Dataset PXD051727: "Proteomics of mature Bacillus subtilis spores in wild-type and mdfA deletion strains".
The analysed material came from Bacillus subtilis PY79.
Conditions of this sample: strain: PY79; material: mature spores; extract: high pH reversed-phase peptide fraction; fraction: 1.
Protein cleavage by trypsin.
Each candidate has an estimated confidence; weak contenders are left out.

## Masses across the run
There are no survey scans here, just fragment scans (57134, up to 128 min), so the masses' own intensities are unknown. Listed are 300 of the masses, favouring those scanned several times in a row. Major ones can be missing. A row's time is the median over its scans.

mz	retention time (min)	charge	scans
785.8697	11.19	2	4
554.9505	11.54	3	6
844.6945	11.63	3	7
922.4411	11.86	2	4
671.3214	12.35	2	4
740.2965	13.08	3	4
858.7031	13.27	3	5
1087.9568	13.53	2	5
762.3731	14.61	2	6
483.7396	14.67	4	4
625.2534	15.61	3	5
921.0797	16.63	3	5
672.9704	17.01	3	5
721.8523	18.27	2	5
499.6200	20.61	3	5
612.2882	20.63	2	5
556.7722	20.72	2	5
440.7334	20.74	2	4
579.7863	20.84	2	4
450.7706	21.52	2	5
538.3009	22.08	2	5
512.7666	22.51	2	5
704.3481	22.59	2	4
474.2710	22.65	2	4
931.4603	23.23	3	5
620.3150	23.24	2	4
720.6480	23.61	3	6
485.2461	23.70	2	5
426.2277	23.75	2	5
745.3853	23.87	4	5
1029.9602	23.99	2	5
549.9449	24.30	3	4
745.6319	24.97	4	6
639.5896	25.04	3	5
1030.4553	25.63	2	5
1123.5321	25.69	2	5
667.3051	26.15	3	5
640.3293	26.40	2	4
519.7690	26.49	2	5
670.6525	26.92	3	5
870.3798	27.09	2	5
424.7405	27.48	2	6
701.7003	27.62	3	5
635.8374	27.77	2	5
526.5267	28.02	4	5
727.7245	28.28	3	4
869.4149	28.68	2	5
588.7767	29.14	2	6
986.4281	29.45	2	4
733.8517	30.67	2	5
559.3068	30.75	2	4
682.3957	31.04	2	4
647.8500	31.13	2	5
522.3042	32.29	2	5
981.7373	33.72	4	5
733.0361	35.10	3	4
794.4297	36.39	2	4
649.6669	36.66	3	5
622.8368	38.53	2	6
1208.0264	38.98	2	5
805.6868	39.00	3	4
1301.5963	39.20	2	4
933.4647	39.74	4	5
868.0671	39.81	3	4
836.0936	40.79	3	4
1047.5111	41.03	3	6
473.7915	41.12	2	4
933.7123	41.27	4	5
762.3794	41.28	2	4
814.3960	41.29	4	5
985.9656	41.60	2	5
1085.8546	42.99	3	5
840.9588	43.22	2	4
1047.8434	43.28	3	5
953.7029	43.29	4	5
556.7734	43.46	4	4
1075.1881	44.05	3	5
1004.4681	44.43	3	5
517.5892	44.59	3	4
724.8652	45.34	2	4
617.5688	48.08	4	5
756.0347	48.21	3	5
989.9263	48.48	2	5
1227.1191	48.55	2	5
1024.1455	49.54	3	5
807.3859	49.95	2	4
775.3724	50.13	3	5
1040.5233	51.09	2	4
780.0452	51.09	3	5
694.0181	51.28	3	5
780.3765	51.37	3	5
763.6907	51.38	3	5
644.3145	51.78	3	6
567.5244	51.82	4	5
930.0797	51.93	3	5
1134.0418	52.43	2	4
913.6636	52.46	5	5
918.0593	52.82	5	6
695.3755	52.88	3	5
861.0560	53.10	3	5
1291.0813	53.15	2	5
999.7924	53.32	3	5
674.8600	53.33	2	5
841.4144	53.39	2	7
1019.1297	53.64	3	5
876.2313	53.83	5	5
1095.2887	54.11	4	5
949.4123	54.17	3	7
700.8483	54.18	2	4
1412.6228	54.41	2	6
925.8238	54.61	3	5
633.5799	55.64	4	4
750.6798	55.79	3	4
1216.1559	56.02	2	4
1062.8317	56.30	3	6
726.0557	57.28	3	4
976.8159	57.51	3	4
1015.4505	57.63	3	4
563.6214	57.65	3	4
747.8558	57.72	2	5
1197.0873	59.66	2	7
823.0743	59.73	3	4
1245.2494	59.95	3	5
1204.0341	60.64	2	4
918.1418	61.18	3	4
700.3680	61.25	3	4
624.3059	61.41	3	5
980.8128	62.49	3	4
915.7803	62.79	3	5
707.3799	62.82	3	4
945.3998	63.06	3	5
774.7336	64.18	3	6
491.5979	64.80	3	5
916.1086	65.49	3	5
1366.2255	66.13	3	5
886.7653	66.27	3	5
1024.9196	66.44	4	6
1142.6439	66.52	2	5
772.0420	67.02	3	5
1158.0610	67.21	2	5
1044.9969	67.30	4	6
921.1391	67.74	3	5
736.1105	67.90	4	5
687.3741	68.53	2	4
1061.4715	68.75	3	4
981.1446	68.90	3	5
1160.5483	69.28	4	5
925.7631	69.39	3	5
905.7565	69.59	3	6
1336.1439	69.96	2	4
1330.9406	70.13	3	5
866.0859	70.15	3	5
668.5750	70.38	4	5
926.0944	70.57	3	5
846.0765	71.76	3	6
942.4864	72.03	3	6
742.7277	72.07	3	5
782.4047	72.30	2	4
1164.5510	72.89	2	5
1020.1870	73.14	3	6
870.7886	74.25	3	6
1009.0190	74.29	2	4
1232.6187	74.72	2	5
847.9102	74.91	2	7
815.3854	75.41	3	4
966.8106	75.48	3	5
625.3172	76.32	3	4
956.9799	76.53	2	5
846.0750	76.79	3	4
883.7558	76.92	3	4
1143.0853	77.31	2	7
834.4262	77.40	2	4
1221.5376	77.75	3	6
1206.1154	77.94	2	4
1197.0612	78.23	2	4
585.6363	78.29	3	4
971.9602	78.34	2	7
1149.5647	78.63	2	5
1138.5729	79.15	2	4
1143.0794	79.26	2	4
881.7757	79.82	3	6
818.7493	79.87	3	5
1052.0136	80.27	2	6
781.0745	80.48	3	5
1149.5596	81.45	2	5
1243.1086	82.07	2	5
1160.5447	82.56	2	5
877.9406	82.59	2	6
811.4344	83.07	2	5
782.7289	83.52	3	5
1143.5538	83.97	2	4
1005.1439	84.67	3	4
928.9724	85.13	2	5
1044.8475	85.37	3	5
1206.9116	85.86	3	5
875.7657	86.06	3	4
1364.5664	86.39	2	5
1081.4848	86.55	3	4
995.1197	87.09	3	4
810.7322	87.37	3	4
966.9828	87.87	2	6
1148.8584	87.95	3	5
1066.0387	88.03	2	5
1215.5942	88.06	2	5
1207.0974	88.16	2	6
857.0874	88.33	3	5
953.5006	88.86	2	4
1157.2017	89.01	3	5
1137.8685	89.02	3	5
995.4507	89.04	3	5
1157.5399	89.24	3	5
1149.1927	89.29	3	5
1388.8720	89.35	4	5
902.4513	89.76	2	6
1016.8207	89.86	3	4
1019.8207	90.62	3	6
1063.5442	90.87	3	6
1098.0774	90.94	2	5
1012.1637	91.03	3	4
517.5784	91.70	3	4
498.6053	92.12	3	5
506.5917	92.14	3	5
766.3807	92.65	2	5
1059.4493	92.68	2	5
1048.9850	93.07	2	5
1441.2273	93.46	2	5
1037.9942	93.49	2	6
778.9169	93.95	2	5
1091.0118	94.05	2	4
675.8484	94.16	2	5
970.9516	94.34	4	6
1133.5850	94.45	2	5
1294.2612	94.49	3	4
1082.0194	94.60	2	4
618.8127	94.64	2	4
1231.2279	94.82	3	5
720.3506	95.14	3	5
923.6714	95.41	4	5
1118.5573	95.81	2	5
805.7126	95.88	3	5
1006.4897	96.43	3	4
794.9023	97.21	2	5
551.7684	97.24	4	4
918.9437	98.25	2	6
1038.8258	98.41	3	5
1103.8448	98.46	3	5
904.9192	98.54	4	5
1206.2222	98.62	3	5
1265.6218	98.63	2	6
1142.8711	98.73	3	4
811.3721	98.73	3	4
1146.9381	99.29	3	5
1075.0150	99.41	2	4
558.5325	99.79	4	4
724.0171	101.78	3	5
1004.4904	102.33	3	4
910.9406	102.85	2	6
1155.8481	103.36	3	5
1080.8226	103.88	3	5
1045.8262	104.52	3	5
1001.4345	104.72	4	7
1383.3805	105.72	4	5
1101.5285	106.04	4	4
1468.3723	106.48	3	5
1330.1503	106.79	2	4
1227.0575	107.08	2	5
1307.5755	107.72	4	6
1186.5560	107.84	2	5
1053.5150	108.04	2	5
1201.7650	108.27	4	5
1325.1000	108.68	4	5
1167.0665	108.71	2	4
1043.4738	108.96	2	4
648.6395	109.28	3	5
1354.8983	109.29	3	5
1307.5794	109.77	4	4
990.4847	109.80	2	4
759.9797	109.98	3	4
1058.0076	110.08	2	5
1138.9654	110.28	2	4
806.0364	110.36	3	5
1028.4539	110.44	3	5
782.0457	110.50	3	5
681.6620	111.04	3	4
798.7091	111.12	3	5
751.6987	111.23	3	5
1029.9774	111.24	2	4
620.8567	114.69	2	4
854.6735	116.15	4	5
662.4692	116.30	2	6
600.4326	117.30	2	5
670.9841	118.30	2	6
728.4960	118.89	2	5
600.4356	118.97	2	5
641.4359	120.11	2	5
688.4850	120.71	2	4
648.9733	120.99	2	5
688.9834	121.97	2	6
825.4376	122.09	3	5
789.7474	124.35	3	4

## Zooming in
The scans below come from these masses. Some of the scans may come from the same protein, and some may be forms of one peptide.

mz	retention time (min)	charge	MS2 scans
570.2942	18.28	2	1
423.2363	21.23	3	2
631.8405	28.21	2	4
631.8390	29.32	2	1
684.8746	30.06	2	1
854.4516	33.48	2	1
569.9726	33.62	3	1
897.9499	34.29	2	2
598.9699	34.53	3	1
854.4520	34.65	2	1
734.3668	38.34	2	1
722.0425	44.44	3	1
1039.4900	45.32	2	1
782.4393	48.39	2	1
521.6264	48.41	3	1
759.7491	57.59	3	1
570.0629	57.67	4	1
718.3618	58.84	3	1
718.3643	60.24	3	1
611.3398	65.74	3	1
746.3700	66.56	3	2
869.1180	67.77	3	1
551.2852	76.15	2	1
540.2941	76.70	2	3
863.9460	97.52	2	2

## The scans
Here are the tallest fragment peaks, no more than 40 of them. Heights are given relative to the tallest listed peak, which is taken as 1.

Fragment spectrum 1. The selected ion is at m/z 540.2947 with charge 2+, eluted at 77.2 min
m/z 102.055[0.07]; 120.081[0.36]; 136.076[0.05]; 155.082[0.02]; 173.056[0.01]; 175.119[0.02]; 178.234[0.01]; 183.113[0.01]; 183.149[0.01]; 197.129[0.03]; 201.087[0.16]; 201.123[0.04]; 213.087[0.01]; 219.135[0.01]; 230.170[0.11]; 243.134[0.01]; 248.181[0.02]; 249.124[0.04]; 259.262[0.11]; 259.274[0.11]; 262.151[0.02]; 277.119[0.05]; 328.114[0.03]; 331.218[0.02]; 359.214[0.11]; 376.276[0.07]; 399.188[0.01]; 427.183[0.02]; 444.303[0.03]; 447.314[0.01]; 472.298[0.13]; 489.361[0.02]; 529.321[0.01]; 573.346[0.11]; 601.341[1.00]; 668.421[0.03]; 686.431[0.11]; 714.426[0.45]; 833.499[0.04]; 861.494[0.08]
Putative peptide: [+229.1629]-EIEIFEA (prob. 0.85); or something else (prob. 0.15)
From: Large ribosomal subunit protein uL23 (rplW, P42924)
Assignments: Imm-E at 102.055, Imm-F at 120.081, y2-H2O at 201.087, whole tag at 230.170, internal IE at 243.134, internal FE-CO at 249.124, internal FE at 277.119, a1 at 331.218, b1 at 359.214, a2 at 444.303, b2 at 472.298, a3 at 573.346, b3 at 601.341, a4 at 686.431, b4 at 714.426, a5 at 833.499, b5 at 861.494

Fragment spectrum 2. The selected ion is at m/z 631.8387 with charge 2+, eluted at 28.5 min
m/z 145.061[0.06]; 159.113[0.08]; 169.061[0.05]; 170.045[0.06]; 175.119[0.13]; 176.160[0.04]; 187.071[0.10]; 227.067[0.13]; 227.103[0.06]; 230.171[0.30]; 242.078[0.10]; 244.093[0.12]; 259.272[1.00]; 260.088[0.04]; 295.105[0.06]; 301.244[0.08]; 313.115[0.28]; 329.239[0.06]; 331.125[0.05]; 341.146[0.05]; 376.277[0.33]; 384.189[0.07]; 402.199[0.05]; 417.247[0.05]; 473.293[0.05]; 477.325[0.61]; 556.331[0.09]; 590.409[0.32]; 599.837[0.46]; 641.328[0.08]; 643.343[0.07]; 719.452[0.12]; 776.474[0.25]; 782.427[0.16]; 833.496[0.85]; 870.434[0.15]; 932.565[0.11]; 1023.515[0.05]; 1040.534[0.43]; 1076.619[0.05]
Putative peptide: [+229.1629]-VSGM[+15.9949]PEIER (prob. 0.90)
From: Probable butyrate kinase (buk, P54532)
Assignments: y1 at 175.119, whole tag at 230.171, a1 at 301.244, b1 at 329.239, y3 at 417.247, b3 at 473.293, b4-CH4SO at 556.331, p-CH4SO^2 at 599.837, y5 at 643.343, b6-CH4SO at 782.427, y8-CH4SO at 870.434

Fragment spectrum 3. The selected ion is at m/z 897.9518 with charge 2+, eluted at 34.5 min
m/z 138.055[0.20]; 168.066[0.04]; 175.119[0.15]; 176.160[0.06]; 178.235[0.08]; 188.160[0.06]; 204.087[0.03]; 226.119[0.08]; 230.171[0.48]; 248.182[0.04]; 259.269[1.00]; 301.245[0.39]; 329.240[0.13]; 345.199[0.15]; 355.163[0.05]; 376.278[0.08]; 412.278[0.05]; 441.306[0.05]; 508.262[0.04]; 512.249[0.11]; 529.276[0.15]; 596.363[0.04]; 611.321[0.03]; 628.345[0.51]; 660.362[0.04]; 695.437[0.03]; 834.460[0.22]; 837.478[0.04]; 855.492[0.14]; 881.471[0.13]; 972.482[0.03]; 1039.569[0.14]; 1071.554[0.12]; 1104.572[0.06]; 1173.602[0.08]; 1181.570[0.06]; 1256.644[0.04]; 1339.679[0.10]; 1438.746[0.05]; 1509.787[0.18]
Putative peptide: [+229.1629]-VM[+15.9949]M[+15.9949]TVQTDVPQER (prob. 0.99)
From: chorismate mutase (aroH, A3F3H0)
Assignments: y1 at 175.119, whole tag at 230.171, a1 at 301.245, b1 at 329.240, internal PQE at 355.163, b2-CH4SO at 412.278, y4-NH3 at 512.249, y4 at 529.276, y5-NH3 at 611.321, y5 at 628.345, b4-CH4SO at 660.362, y8 at 972.482, y9 at 1071.554

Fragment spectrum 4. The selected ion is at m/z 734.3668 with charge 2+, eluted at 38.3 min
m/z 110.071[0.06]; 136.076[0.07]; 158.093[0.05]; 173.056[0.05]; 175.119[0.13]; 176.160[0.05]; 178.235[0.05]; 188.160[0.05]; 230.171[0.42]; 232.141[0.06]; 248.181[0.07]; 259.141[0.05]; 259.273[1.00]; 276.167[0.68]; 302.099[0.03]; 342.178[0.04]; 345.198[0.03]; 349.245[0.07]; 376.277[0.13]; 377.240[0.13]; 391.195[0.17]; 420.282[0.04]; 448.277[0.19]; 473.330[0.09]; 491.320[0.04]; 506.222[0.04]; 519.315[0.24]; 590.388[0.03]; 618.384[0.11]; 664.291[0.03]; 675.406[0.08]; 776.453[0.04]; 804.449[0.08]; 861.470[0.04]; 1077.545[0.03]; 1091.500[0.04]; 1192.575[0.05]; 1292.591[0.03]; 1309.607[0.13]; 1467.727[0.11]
Putative peptide: [+229.1629]-FAAVGEGTN[+0.9840]DTR (prob. 0.99)
From: Stress response protein SCP2 (yceC, P81100)
Assignments: y1-NH3 at 158.093, y1 at 175.119, whole tag at 230.171, y2-NH3 at 259.141, y2 at 276.167, a1 at 349.245, b1 at 377.240, y3 at 391.195, a2 at 420.282, b2 at 448.277, a3 at 491.320, y4 at 506.222, b3 at 519.315, a4 at 590.388, b4 at 618.384, y6 at 664.291, b5 at 675.406, a6 at 776.453, b6 at 804.449, b7 at 861.470, b9 at 1077.545, y11 at 1091.500, b10 at 1192.575, p at 1467.727

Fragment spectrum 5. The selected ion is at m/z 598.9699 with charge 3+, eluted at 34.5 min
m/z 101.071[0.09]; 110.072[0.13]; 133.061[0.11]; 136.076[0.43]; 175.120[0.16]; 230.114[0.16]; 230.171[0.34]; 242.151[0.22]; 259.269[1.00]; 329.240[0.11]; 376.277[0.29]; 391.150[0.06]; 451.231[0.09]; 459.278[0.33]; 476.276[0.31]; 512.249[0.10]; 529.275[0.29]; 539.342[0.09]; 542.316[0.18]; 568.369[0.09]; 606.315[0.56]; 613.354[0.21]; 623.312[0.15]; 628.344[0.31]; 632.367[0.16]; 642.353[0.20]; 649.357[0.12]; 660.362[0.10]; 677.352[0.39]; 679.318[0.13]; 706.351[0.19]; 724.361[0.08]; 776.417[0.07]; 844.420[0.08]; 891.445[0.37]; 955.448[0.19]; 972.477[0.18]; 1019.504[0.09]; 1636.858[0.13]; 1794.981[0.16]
The same neutral mass as scan 3, in a different charge state and at about the same time. Recurring here: scan 3's b1, y1, y4, y5 and y8.
Putative peptide: [+229.1629]-VM[+15.9949]M[+15.9949]TVQTDVPQER (prob. 0.99)
From: chorismate mutase (aroH, A3F3H0)
Assignments: Imm-Q at 101.071, y1 at 175.120, whole tag at 230.171, b1 at 329.240, b2 at 476.276, y4-NH3 at 512.249, y4 at 529.275, b3 at 623.312, y5 at 628.344, b4-CH4SO at 660.362, b4-H2O at 706.351, b4 at 724.361, y7 at 844.420, y8-NH3 at 955.448, y8 at 972.477

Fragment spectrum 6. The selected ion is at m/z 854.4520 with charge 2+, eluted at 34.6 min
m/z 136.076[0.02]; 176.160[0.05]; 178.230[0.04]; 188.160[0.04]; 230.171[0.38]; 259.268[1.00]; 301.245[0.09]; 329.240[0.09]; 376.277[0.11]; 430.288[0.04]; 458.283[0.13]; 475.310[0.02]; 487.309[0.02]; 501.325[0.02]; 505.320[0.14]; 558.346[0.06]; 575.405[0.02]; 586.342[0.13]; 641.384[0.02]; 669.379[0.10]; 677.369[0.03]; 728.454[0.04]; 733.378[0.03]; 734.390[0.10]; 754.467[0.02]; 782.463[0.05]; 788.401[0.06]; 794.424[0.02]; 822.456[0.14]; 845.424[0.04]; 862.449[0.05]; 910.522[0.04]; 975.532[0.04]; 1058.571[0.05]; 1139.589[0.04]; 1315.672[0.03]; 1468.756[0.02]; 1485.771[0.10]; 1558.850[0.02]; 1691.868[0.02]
Putative peptide: [+229.1629]-VEQM[+15.9949]IQGGDEK[+229.1629] (prob. 0.99)
From: Probable butyrate kinase (buk, P54532)
Assignments: whole tag at 230.171, a1 at 301.245, b1 at 329.240, y1 at 376.277, a2 at 430.288, b2 at 458.283, y2-H2O at 487.309, y2 at 505.320, a3 at 558.346, b3 at 586.342, b4-CH4SO at 669.379, y4 at 677.369, b4 at 733.378, y5 at 734.390, b5-CH4SO at 782.463, p-CH4SO^2 at 822.456, y6-NH3 at 845.424, y6 at 862.449, b6-CH4SO at 910.522, y7 at 975.532, y8-CH4SO at 1058.571, b9-CH4SO at 1139.589, y10-CH4SO at 1315.672

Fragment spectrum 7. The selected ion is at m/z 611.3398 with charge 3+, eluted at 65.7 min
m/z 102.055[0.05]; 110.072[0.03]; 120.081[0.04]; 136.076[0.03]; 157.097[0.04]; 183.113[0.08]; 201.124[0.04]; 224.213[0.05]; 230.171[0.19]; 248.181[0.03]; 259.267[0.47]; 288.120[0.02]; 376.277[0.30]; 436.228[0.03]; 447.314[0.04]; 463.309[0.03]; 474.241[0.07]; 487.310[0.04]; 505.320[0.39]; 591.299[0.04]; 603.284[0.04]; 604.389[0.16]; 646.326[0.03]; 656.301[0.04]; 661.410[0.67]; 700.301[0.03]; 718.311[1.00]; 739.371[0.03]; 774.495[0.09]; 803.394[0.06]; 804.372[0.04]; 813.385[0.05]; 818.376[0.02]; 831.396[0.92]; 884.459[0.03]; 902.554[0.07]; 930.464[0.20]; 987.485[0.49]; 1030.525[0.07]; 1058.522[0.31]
Putative peptide: [+229.1629]-EDEDIVGAIGVEK[+229.1629] (prob. 0.99)
From: Protein RibT (ribT, P17622)
Assignments: Imm-E at 102.055, internal VG at 157.097, whole tag at 230.171, y1 at 376.277, b2 at 474.241, y2-H2O at 487.310, y2 at 505.320, b3 at 603.284, y3 at 604.389, y4 at 661.410, b4-H2O at 700.301, b4 at 718.311, y5 at 774.495, b5-H2O at 813.385, b5 at 831.396, y7 at 902.554, b6 at 930.464, b7 at 987.485, a8 at 1030.525, b8 at 1058.522

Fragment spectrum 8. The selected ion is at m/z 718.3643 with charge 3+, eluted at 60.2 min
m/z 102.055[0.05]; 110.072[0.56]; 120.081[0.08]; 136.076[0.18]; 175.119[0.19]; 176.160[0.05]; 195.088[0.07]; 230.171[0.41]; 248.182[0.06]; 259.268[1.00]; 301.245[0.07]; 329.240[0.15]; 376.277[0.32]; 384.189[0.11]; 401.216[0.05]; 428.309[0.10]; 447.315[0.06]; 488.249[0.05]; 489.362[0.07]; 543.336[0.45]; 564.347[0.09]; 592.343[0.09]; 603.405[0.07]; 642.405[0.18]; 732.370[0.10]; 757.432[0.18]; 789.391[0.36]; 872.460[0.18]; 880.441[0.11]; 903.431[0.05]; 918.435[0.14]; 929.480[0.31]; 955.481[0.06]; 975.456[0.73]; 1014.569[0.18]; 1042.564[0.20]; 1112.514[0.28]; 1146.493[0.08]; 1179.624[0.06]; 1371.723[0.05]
Putative peptide: [+229.1629]-VVDVN[+0.9840]NGLHGEGPFSPER (prob. 0.80); or [+229.1629]-VVDVNN[+0.9840]GLHGEGPFSPER (prob. 0.05)
From: Probable butyrate kinase (buk, P54532)
Assignments, taking the likeliest candidate: Imm-E at 102.055, Imm-H at 110.072, Imm-F at 120.081, y1 at 175.119, internal HG at 195.088, whole tag at 230.171, a1 at 301.245, b1 at 329.240, y3-NH3 at 384.189, y3 at 401.216, b2 at 428.309, y4 at 488.249, b3 at 543.336, b4 at 642.405, y6 at 732.370, b5 at 757.432, y7 at 789.391, y8 at 918.435, y9 at 975.456, y10 at 1112.514

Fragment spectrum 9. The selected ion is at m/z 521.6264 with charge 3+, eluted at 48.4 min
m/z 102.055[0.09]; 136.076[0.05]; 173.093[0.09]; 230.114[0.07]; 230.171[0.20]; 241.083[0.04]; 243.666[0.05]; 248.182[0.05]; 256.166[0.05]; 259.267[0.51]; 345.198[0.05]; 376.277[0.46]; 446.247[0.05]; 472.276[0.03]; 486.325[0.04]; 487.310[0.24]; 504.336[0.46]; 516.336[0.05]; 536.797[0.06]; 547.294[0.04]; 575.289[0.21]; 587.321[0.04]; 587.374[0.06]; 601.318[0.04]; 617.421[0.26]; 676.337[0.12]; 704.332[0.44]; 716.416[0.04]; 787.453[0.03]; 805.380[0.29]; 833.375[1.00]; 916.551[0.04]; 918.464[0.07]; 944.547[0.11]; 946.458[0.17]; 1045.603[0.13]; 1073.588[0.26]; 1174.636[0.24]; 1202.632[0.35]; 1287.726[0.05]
Putative peptide: [+229.1629]-DTEEEILQK[+229.1629] (prob. 0.99)
From: chorismate mutase (aroH, A3F3H0)
Assignments: Imm-E at 102.055, whole tag at 230.171, b1 at 345.198, y1 at 376.277, b2 at 446.247, y2-H2O at 486.325, y2-NH3 at 487.310, y2 at 504.336, a3 at 547.294, b3 at 575.289, y3 at 617.421, a4 at 676.337, b4 at 704.332, a5 at 805.380, b5 at 833.375, a6 at 918.464, b6 at 946.458

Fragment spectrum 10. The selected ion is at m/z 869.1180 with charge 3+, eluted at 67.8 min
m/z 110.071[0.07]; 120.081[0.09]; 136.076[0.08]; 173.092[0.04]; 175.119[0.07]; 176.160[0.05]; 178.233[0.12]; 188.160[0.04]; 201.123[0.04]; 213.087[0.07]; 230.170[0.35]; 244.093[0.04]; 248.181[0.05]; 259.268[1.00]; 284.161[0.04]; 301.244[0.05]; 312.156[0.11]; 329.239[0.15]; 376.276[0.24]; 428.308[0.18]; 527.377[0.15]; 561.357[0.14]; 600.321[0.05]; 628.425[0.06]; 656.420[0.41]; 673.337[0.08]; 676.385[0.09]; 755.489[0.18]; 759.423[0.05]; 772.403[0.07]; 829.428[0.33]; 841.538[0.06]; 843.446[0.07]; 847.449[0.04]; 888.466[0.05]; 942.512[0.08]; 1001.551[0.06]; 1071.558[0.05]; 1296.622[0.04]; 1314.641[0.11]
Putative peptide: [+229.1629]-SPGETAGIEAGDIIIEM[+15.9949]N[+0.9840]GQK[+229.1629] (prob. 0.90)
From: SpoIVB peptidase (spoIVB, P17896)
Assignments: whole tag at 230.170, internal AGD at 244.093, y1 at 376.276, y3 at 561.357, b4 at 600.321, y4 at 676.385, y5-CH4SO at 759.423, b6 at 772.403, b7 at 829.428, y6-CH4SO at 888.466, b8 at 942.512, y7-CH4SO at 1001.551, b9 at 1071.558, b12-H2O at 1296.622, b12 at 1314.641

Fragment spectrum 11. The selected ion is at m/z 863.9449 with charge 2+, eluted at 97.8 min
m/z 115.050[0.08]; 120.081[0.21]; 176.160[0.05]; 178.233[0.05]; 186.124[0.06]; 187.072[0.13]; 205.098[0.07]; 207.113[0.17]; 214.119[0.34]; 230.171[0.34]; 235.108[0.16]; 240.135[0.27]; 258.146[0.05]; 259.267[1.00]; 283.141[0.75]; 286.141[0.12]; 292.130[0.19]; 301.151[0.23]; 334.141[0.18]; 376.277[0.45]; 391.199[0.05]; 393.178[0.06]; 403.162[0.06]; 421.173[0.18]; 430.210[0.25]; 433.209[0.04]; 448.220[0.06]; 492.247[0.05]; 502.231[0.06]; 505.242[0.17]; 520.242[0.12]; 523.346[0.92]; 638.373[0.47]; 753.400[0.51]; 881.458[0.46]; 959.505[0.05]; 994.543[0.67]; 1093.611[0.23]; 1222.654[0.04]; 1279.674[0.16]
Putative peptide: no peptide assigned

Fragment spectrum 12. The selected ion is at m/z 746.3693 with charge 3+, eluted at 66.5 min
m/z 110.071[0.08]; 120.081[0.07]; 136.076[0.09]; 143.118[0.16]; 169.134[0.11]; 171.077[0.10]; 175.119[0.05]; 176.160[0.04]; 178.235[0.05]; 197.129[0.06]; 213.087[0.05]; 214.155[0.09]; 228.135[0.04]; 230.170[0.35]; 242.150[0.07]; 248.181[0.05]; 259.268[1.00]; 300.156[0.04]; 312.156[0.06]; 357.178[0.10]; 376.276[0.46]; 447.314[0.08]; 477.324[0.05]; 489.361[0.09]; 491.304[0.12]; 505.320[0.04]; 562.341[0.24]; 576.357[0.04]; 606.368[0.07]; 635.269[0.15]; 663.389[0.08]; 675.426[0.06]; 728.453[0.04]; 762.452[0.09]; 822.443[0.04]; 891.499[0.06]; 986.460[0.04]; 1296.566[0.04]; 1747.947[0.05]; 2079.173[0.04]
Putative peptide: unknown

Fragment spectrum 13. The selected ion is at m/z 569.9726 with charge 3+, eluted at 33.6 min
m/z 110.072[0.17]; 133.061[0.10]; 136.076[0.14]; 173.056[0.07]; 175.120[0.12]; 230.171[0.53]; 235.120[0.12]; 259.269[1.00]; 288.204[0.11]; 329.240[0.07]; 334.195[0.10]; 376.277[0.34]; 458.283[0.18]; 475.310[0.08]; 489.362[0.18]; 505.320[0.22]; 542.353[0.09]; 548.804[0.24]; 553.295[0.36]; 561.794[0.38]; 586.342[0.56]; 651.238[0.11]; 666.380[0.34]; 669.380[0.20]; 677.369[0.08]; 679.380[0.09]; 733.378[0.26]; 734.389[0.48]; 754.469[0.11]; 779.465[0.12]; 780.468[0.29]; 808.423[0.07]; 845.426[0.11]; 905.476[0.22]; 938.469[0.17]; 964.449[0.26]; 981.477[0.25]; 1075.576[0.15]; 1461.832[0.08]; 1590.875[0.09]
The same neutral mass as scan 6, at another charge. Shared peaks include that scan's b1, b2, b3, b4, y1, y2, y4 and y5.
Putative peptide: [+229.1629]-VEQM[+15.9949]IQGGDEK[+229.1629] (prob. 0.99)
From: Probable butyrate kinase (buk, P54532)
Assignments: whole tag at 230.171, b1 at 329.240, y1 at 376.277, b2 at 458.283, y2 at 505.320, y8^2 at 561.794, b3 at 586.342, b4-CH4SO at 669.380, y4 at 677.369, b4 at 733.378, y5 at 734.389, y6-NH3 at 845.426

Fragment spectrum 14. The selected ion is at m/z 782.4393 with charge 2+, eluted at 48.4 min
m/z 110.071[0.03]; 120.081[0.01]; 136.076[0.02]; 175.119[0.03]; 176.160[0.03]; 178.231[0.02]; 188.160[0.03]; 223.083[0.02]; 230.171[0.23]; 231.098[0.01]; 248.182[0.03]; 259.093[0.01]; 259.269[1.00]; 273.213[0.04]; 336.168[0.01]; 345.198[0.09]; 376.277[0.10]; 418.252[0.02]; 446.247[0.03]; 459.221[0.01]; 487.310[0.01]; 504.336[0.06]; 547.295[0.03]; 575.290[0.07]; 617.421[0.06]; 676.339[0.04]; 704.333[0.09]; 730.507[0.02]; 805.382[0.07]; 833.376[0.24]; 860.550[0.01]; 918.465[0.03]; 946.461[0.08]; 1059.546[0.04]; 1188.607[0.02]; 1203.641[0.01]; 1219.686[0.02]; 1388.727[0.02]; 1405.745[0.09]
Putative peptide: [+229.1629]-DTEEEILQK[+229.1629] as its M+1 isotope (prob. 0.99)
From: chorismate mutase (aroH, A3F3H0)
Assignments: whole tag at 230.171, b1 at 345.198, y1 at 376.277, a2 at 418.252, b2 at 446.247, y2-NH3 at 487.310, y2 at 504.336, a3 at 547.295, b3 at 575.290, y3 at 617.421, a4 at 676.339, b4 at 704.333, y4 at 730.507, a5 at 805.382, b5 at 833.376, a6 at 918.465, b6 at 946.461, b7 at 1059.546

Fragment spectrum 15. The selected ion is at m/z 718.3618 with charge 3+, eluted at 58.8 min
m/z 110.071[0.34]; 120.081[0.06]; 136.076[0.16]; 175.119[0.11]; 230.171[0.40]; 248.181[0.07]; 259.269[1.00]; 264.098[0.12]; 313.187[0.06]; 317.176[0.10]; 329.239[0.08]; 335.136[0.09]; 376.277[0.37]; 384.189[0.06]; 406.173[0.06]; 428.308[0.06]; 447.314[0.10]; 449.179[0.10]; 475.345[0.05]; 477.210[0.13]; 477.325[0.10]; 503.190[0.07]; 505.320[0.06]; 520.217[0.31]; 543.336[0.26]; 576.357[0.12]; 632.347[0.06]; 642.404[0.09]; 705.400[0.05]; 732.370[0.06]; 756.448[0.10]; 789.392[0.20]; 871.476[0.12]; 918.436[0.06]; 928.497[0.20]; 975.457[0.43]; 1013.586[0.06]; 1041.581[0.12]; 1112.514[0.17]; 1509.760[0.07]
Putative peptide: [+229.1629]-VVDVNN[+0.9840]GLHGEGPFSPER (prob. 0.99)
From: Probable butyrate kinase (buk, P54532)
Assignments: Imm-H at 110.071, Imm-F at 120.081, y1 at 175.119, whole tag at 230.171, b1 at 329.239, y3-NH3 at 384.189, b2 at 428.308, b3 at 543.336, b4 at 642.404, y6 at 732.370, b5 at 756.448, y7 at 789.392, b6 at 871.476, y8 at 918.436, b7 at 928.497, y9 at 975.457, a8 at 1013.586, b8 at 1041.581, y10 at 1112.514

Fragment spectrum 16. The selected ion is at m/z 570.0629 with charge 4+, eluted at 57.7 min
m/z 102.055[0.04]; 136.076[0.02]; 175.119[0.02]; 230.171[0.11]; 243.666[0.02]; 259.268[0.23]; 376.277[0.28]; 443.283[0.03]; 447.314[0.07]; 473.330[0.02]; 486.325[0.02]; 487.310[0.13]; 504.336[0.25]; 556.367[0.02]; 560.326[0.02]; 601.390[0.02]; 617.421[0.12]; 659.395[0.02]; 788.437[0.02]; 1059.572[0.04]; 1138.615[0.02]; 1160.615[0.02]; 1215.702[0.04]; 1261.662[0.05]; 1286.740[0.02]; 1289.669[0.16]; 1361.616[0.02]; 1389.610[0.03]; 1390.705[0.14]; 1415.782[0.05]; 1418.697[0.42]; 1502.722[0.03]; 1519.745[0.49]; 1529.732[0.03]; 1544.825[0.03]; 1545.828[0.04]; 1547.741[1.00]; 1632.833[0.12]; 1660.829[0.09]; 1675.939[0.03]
Relative to scan 9, this peptide measures about 714.37 Da heavier. Recurring here: that scan's y1, y2 and y3. Moved by the same mass: scan 9's b1 to 1059.572 (b8 here), b2 to 1160.615 (b9 here), b3 to 1289.669 (b10 here), b4 to 1418.697 (b11 here), b5 to 1547.741 (b12 here).
Putative peptide: [+229.1629]-GATTVERDTEEEILQK[+229.1629] (prob. 0.99)
From: chorismate mutase (aroH, A3F3H0)
Assignments: Imm-E at 102.055, whole tag at 230.171, y1 at 376.277, y2-H2O at 486.325, y2-NH3 at 487.310, y2 at 504.336, b4 at 560.326, y3 at 617.421, b5 at 659.395, b6 at 788.437, b8 at 1059.572, b9 at 1160.615, a10 at 1261.662, b10 at 1289.669, a11 at 1390.705, b11 at 1418.697, a12 at 1519.745, b12-H2O at 1529.732, b12 at 1547.741, a13 at 1632.833, b13 at 1660.829

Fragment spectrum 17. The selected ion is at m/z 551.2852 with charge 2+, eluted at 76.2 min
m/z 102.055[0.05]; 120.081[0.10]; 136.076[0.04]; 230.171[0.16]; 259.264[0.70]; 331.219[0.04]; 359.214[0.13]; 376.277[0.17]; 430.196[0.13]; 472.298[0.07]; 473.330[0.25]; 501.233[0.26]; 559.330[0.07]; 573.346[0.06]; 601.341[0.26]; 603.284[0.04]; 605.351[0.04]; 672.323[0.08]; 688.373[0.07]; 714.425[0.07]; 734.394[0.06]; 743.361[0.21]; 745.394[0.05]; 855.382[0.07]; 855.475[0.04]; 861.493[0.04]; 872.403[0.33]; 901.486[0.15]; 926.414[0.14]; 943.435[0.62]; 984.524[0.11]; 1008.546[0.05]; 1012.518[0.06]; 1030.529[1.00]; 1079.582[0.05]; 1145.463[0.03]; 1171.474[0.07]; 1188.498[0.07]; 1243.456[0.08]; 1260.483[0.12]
Relative to scan 1, this peptide measures about 21.98 Da heavier. Shared peaks include that scan's b1, b2, b3, b4 and b5.
Putative peptide: [+229.1629]-EIEIFEA, carrying a sodium ion in place of a proton (+21.982 Da) at an undetermined site (prob. 0.90)
From: Large ribosomal subunit protein uL23 (rplW, P42924)
Assignments: Imm-E at 102.055, Imm-F at 120.081, whole tag at 230.171, a1 at 331.219, b1 at 359.214, b2 at 472.298, y4 at 501.233, a3 at 573.346, b3 at 601.341, b4 at 714.425, y6 at 743.361, b5 at 861.493, a6 at 984.524, b6 at 1012.518

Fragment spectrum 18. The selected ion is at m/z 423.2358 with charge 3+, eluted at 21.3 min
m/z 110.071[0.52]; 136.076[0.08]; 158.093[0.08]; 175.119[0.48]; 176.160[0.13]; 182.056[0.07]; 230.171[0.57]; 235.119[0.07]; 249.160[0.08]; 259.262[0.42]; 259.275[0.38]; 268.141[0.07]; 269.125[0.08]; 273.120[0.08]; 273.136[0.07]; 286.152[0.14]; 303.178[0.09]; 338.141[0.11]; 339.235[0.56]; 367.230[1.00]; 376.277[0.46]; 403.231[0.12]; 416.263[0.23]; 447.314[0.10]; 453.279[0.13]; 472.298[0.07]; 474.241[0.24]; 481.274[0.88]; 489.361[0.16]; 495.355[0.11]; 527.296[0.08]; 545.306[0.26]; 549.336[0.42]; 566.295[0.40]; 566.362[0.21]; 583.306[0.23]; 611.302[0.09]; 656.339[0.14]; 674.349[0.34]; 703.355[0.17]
Putative peptide: [+229.1629]-HNIEELQR (prob. 0.99)
From: Probable butyrate kinase (buk, P54532)
Assignments: Imm-H at 110.071, y1-NH3 at 158.093, y1 at 175.119, whole tag at 230.171, y2-NH3 at 286.152, y2 at 303.178, a1 at 339.235, b1 at 367.230, y3 at 416.263, a2 at 453.279, b2 at 481.274, y4-H2O at 527.296, y4 at 545.306, a3 at 566.362, y5-H2O at 656.339, y5 at 674.349

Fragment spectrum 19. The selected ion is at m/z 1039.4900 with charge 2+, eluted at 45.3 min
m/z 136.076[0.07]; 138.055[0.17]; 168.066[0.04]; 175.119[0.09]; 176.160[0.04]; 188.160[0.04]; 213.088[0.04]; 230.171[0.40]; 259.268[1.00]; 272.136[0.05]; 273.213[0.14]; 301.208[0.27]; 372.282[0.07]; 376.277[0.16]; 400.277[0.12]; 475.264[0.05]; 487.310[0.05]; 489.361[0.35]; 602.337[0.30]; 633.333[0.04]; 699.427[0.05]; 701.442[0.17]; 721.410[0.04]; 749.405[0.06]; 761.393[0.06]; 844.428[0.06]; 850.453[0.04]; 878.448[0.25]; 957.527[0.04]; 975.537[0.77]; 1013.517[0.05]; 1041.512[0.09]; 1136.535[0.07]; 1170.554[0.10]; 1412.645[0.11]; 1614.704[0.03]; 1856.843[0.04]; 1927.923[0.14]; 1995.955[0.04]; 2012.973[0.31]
Putative peptide: [+229.1629]-AVSDFEYEM[+15.9949]QGTSVNR (prob. 0.99)
From: Phosphopantetheine adenylyltransferase (coaD, O34797)
Assignments: Imm-Y at 136.076, y1 at 175.119, whole tag at 230.171, y2-NH3 at 272.136, a1 at 273.213, b1 at 301.208, a2 at 372.282, b2 at 400.277, y4 at 475.264, b3 at 487.310, b4 at 602.337, y6 at 633.333, a5 at 721.410, b5 at 749.405, y7 at 761.393, y8-CH4SO at 844.428, a6 at 850.453, b6 at 878.448, a7 at 1013.517, b7 at 1041.512, y10-CH4SO at 1136.535, b8 at 1170.554, y12-CH4SO at 1412.645, y14-CH4SO at 1614.704

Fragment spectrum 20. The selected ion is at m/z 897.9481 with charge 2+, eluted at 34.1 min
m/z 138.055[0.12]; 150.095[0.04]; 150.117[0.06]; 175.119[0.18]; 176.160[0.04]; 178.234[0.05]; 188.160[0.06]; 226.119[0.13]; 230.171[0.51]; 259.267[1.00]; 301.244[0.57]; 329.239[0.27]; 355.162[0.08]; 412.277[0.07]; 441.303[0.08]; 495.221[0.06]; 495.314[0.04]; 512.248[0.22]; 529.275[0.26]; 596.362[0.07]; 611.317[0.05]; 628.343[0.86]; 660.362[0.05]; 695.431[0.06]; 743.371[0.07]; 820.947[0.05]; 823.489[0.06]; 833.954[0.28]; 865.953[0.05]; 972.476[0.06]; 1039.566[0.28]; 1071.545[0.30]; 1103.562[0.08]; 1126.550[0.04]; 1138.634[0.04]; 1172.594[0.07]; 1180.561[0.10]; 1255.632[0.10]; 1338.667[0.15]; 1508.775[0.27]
The same neutral mass as scan 5, at another charge and at about the same time. Shared peaks include that scan's b1, y1, y4, y5 and y8.
Putative peptide: [+229.1629]-VM[+15.9949]M[+15.9949]TVQTDVPQER (prob. 0.99)
From: chorismate mutase (aroH, A3F3H0)
Assignments: y1 at 175.119, internal PQ at 226.119, whole tag at 230.171, a1 at 301.244, b1 at 329.239, internal PQE at 355.162, b2-CH4SO at 412.277, y4-NH3 at 512.248, y4 at 529.275, y5-NH3 at 611.317, y5 at 628.343, b4-CH4SO at 660.362, y6 at 743.371, p-CH4SO^2 at 865.953, y8 at 972.476, y9 at 1071.545, b8-CH4SO at 1103.562, y10 at 1172.594, y11-CH4SO at 1255.632

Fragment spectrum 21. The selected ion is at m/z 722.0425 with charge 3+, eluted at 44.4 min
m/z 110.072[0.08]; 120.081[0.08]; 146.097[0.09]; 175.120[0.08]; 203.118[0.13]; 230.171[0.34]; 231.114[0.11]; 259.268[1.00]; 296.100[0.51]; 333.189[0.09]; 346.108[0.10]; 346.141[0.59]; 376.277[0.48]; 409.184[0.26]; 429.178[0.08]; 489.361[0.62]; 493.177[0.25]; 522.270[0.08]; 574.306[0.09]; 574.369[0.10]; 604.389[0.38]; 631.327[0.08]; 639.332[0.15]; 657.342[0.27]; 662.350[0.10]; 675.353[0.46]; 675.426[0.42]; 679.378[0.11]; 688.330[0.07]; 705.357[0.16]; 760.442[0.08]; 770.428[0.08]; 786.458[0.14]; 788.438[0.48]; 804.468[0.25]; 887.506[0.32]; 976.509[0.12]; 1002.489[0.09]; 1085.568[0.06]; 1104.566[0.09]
Putative peptide: not identified

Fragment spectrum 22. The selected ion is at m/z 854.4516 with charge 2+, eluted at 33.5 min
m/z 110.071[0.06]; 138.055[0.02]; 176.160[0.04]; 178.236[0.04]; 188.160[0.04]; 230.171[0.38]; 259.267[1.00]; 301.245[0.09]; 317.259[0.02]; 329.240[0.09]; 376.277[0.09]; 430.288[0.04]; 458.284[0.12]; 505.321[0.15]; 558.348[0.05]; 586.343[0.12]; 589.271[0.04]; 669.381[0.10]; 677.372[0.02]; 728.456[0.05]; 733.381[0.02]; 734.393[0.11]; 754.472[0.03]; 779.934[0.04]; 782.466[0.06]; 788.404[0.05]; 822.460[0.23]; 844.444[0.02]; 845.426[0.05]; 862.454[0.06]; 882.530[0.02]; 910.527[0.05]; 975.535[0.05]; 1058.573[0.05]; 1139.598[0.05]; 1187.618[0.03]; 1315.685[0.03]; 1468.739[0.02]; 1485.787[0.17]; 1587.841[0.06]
The same precursor as scan 6. The peaks in common include scan 6's b3, b4, y1, y2, y4, y5, y6 and y7.
Putative peptide: [+229.1629]-VEQM[+15.9949]IQGGDEK[+229.1629] (prob. 0.99)
From: Probable butyrate kinase (buk, P54532)
Assignments: whole tag at 230.171, a1 at 301.245, b1 at 329.240, y1 at 376.277, a2 at 430.288, b2 at 458.284, y2 at 505.321, a3 at 558.348, b3 at 586.343, b4-CH4SO at 669.381, y4 at 677.372, b4 at 733.381, y5 at 734.393, b5-CH4SO at 782.466, p-CH4SO^2 at 822.460, y6-H2O at 844.444, y6-NH3 at 845.426, y6 at 862.454, b6-CH4SO at 910.527, y7 at 975.535, y8-CH4SO at 1058.573, b9-CH4SO at 1139.598

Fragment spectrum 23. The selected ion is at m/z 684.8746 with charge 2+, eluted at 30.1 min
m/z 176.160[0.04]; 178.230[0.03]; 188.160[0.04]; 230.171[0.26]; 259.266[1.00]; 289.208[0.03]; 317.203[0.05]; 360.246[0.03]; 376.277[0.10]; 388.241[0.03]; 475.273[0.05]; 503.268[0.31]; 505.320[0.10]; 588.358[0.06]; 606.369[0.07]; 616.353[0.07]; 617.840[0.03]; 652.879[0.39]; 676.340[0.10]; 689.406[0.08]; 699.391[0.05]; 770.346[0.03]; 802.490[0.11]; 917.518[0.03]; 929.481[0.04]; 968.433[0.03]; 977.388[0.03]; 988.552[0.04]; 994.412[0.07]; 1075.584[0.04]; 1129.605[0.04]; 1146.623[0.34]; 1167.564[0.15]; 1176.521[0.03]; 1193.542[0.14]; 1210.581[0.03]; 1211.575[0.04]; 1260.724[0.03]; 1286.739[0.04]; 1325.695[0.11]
Putative peptide: [+229.1629]-SADLM[+15.9949]TEK[+229.1629] (prob. 0.99)
From: Large ribosomal subunit protein uL23 (rplW, P42924)
Assignments: whole tag at 230.171, a1 at 289.208, b1 at 317.203, a2 at 360.246, y1 at 376.277, b2 at 388.241, a3 at 475.273, b3 at 503.268, y2 at 505.320, y3-H2O at 588.358, y3 at 606.369, b4 at 616.353, p-CH4SO^2 at 652.879, y4-CH4SO at 689.406, b5-CH4SO at 699.391, y5-CH4SO at 802.490, y6-CH4SO at 917.518, b7-CH4SO at 929.481, y7-CH4SO at 988.552

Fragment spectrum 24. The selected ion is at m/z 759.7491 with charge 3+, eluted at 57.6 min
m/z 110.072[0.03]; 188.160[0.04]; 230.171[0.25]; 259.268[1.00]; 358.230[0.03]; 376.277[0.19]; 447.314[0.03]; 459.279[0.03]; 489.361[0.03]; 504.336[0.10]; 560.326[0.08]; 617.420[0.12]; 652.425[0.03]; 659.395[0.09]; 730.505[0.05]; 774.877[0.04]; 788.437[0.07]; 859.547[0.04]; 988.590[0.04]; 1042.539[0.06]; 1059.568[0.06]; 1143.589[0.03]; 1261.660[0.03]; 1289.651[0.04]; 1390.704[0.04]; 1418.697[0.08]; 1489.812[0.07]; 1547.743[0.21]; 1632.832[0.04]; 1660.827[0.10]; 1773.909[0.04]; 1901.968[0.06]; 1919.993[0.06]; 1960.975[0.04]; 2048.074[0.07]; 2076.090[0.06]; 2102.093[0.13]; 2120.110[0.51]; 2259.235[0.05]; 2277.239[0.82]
Same neutral mass as scan 16, at another charge and at about the same time. Shared peaks include that scan's b8, b10, b11, b12, b13, y1, y2 and y3.
Putative peptide: [+229.1629]-GATTVERDTEEEILQK[+229.1629] (prob. 0.99)
From: chorismate mutase (aroH, A3F3H0)
Assignments: whole tag at 230.171, b2 at 358.230, y1 at 376.277, b3 at 459.279, y2 at 504.336, b4 at 560.326, y3 at 617.420, b5 at 659.395, y4 at 730.505, b6 at 788.437, y5 at 859.547, y6 at 988.590, b8-NH3 at 1042.539, b8 at 1059.568, b9-NH3 at 1143.589, a10 at 1261.660, b10 at 1289.651, a11 at 1390.704, b11 at 1418.697, y10 at 1489.812, b12 at 1547.743, a13 at 1632.832, b13 at 1660.827, b14 at 1773.909, b15 at 1901.968, p at 2277.239

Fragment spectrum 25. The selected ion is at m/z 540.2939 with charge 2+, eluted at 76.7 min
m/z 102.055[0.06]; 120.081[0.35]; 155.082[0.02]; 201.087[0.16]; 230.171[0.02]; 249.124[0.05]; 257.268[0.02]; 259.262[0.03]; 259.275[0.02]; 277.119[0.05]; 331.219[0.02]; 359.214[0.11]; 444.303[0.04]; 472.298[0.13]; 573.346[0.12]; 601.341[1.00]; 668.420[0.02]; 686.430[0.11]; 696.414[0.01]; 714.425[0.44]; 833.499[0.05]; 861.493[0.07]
The same precursor as scan 1. Recurring here: scan 1's b1, b2, b3, b4 and b5.
Putative peptide: [+229.1629]-EIEIFEA (prob. 0.98)
From: Large ribosomal subunit protein uL23 (rplW, P42924)
Assignments: Imm-E at 102.055, Imm-F at 120.081, y2-H2O at 201.087, whole tag at 230.171, internal FE-CO at 249.124, internal FE at 277.119, a1 at 331.219, b1 at 359.214, a2 at 444.303, b2 at 472.298, a3 at 573.346, b3 at 601.341, a4 at 686.430, b4-H2O at 696.414, b4 at 714.425, a5 at 833.499, b5 at 861.493

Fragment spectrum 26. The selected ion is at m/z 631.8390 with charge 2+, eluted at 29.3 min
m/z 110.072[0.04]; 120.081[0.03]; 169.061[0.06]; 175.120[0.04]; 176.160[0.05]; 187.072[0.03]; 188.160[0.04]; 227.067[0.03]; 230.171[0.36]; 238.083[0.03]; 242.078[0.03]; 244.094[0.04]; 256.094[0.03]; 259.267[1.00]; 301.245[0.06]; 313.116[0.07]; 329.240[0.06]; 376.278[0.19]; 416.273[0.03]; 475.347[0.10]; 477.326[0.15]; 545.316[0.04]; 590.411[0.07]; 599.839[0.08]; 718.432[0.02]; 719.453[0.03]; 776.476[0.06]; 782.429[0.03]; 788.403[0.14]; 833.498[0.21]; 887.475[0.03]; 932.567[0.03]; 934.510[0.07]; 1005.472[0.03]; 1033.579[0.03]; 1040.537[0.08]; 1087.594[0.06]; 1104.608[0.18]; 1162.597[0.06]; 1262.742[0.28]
Putative peptide: [+229.1629]-VSGM[+15.9949]PEIER (prob. 0.85); or something else (prob. 0.15)
From: Probable butyrate kinase (buk, P54532)
Assignments: y1 at 175.120, whole tag at 230.171, a1 at 301.245, b1 at 329.240, b2 at 416.273, p-CH4SO^2 at 599.839, b6-CH4SO at 782.429
Another precursor seems to contribute: [+229.1629]-VSEQDVK[+229.1629] (2+), giving y1 at 376.278, y2 at 475.347, b3 at 545.316, y4 at 718.432, b5 at 788.403, y6 at 934.510

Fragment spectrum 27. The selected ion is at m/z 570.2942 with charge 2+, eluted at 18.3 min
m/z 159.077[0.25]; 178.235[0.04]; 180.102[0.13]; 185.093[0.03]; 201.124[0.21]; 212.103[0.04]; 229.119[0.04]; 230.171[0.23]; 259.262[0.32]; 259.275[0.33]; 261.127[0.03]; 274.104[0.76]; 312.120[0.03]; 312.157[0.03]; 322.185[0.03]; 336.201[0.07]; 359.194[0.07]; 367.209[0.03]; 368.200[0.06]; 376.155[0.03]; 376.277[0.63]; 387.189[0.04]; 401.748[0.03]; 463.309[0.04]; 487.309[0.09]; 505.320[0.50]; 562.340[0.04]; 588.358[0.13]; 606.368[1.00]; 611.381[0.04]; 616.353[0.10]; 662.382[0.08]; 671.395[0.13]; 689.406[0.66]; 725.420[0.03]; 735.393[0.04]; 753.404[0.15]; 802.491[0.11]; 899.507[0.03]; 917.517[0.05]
Against scan 23, this peptide measures about 229.16 Da lighter. The peaks in common include scan 23's y1, y2 and y3. Shifted by that mass: scan 23's b2 to 159.077, b3 to 274.104, b4 to 387.189.
Putative peptide: SADLM[+15.9949]TEK[+229.1629] (prob. 0.99)
From: Large ribosomal subunit protein uL23 (rplW, P42924)
Assignments: b2 at 159.077, internal DL-CO at 201.124, internal DL at 229.119, whole tag at 230.171, internal LM[+15.9949] at 261.127, b3 at 274.104, a4 at 359.194, y4-H2O^2 at 368.200, internal DLM[+15.9949] at 376.155, y1 at 376.277, b4 at 387.189, y2-H2O at 487.309, y2 at 505.320, y3-H2O at 588.358, y3 at 606.368, y4-CH4SO at 689.406, y4-H2O at 735.393, y4 at 753.404, y5-CH4SO at 802.491, y6-CH4SO at 917.517

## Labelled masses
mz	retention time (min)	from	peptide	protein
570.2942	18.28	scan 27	SADLM[+15.9949]TEK[+229.1629]	rplW
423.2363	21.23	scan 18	[+229.1629]-HNIEELQR	buk
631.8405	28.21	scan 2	[+229.1629]-VSGM[+15.9949]PEIER	buk
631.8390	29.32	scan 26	[+229.1629]-VSGM[+15.9949]PEIER	buk
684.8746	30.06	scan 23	[+229.1629]-SADLM[+15.9949]TEK[+229.1629]	rplW
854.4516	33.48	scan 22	[+229.1629]-VEQM[+15.9949]IQGGDEK[+229.1629]	buk
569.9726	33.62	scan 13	[+229.1629]-VEQM[+15.9949]IQGGDEK[+229.1629]	buk
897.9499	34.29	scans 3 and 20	[+229.1629]-VM[+15.9949]M[+15.9949]TVQTDVPQER	aroH
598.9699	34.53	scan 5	[+229.1629]-VM[+15.9949]M[+15.9949]TVQTDVPQER	aroH
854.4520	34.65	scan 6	[+229.1629]-VEQM[+15.9949]IQGGDEK[+229.1629]	buk
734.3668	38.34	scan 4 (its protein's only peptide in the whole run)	[+229.1629]-FAAVGEGTN[+0.9840]DTR	yceC (rests on one peptide)
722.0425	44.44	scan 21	unlabelled	-
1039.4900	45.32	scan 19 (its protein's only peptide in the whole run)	[+229.1629]-AVSDFEYEM[+15.9949]QGTSVNR	coaD (rests on one peptide)
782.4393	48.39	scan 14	[+229.1629]-DTEEEILQK[+229.1629] as its M+1 isotope	aroH
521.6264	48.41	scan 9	[+229.1629]-DTEEEILQK[+229.1629]	aroH
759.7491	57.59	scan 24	[+229.1629]-GATTVERDTEEEILQK[+229.1629]	aroH
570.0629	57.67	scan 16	[+229.1629]-GATTVERDTEEEILQK[+229.1629]	aroH
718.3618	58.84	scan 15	[+229.1629]-VVDVNN[+0.9840]GLHGEGPFSPER	buk
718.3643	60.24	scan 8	[+229.1629]-VVDVN[+0.9840]NGLHGEGPFSPER (uncertain)	buk
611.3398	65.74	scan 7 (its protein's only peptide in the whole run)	[+229.1629]-EDEDIVGAIGVEK[+229.1629]	ribT (rests on one peptide)
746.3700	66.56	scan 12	unlabelled	-
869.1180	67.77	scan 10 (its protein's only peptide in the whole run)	[+229.1629]-SPGETAGIEAGDIIIEM[+15.9949]N[+0.9840]GQK[+229.1629]	spoIVB (rests on one peptide)
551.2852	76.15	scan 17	[+229.1629]-EIEIFEA with a sodium ion in place of a proton (+21.982 Da); the site is not settled	rplW
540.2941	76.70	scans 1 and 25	[+229.1629]-EIEIFEA	rplW
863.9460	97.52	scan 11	unlabelled	-

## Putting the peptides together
- Scans 1, 17, 23, 25 and 27: 2 peptides of Large ribosomal subunit protein uL23 (rplW, P42924). These scans cover residues 17-24 and 89-95 of its 95 residues.
- Scans 2, 6, 8, 13, 15, 18, 22 and 26: 4 peptides of Probable butyrate kinase (buk, P54532). These scans cover residues 38-45, 147-155, 203-220 and 265-275 of its 363 residues.
- Scans 3, 5, 9, 14, 16, 20 and 24: 3 peptides of chorismate mutase (aroH, A3F3H0). These scans cover residues 7-22 and 90-102 of its 126 residues.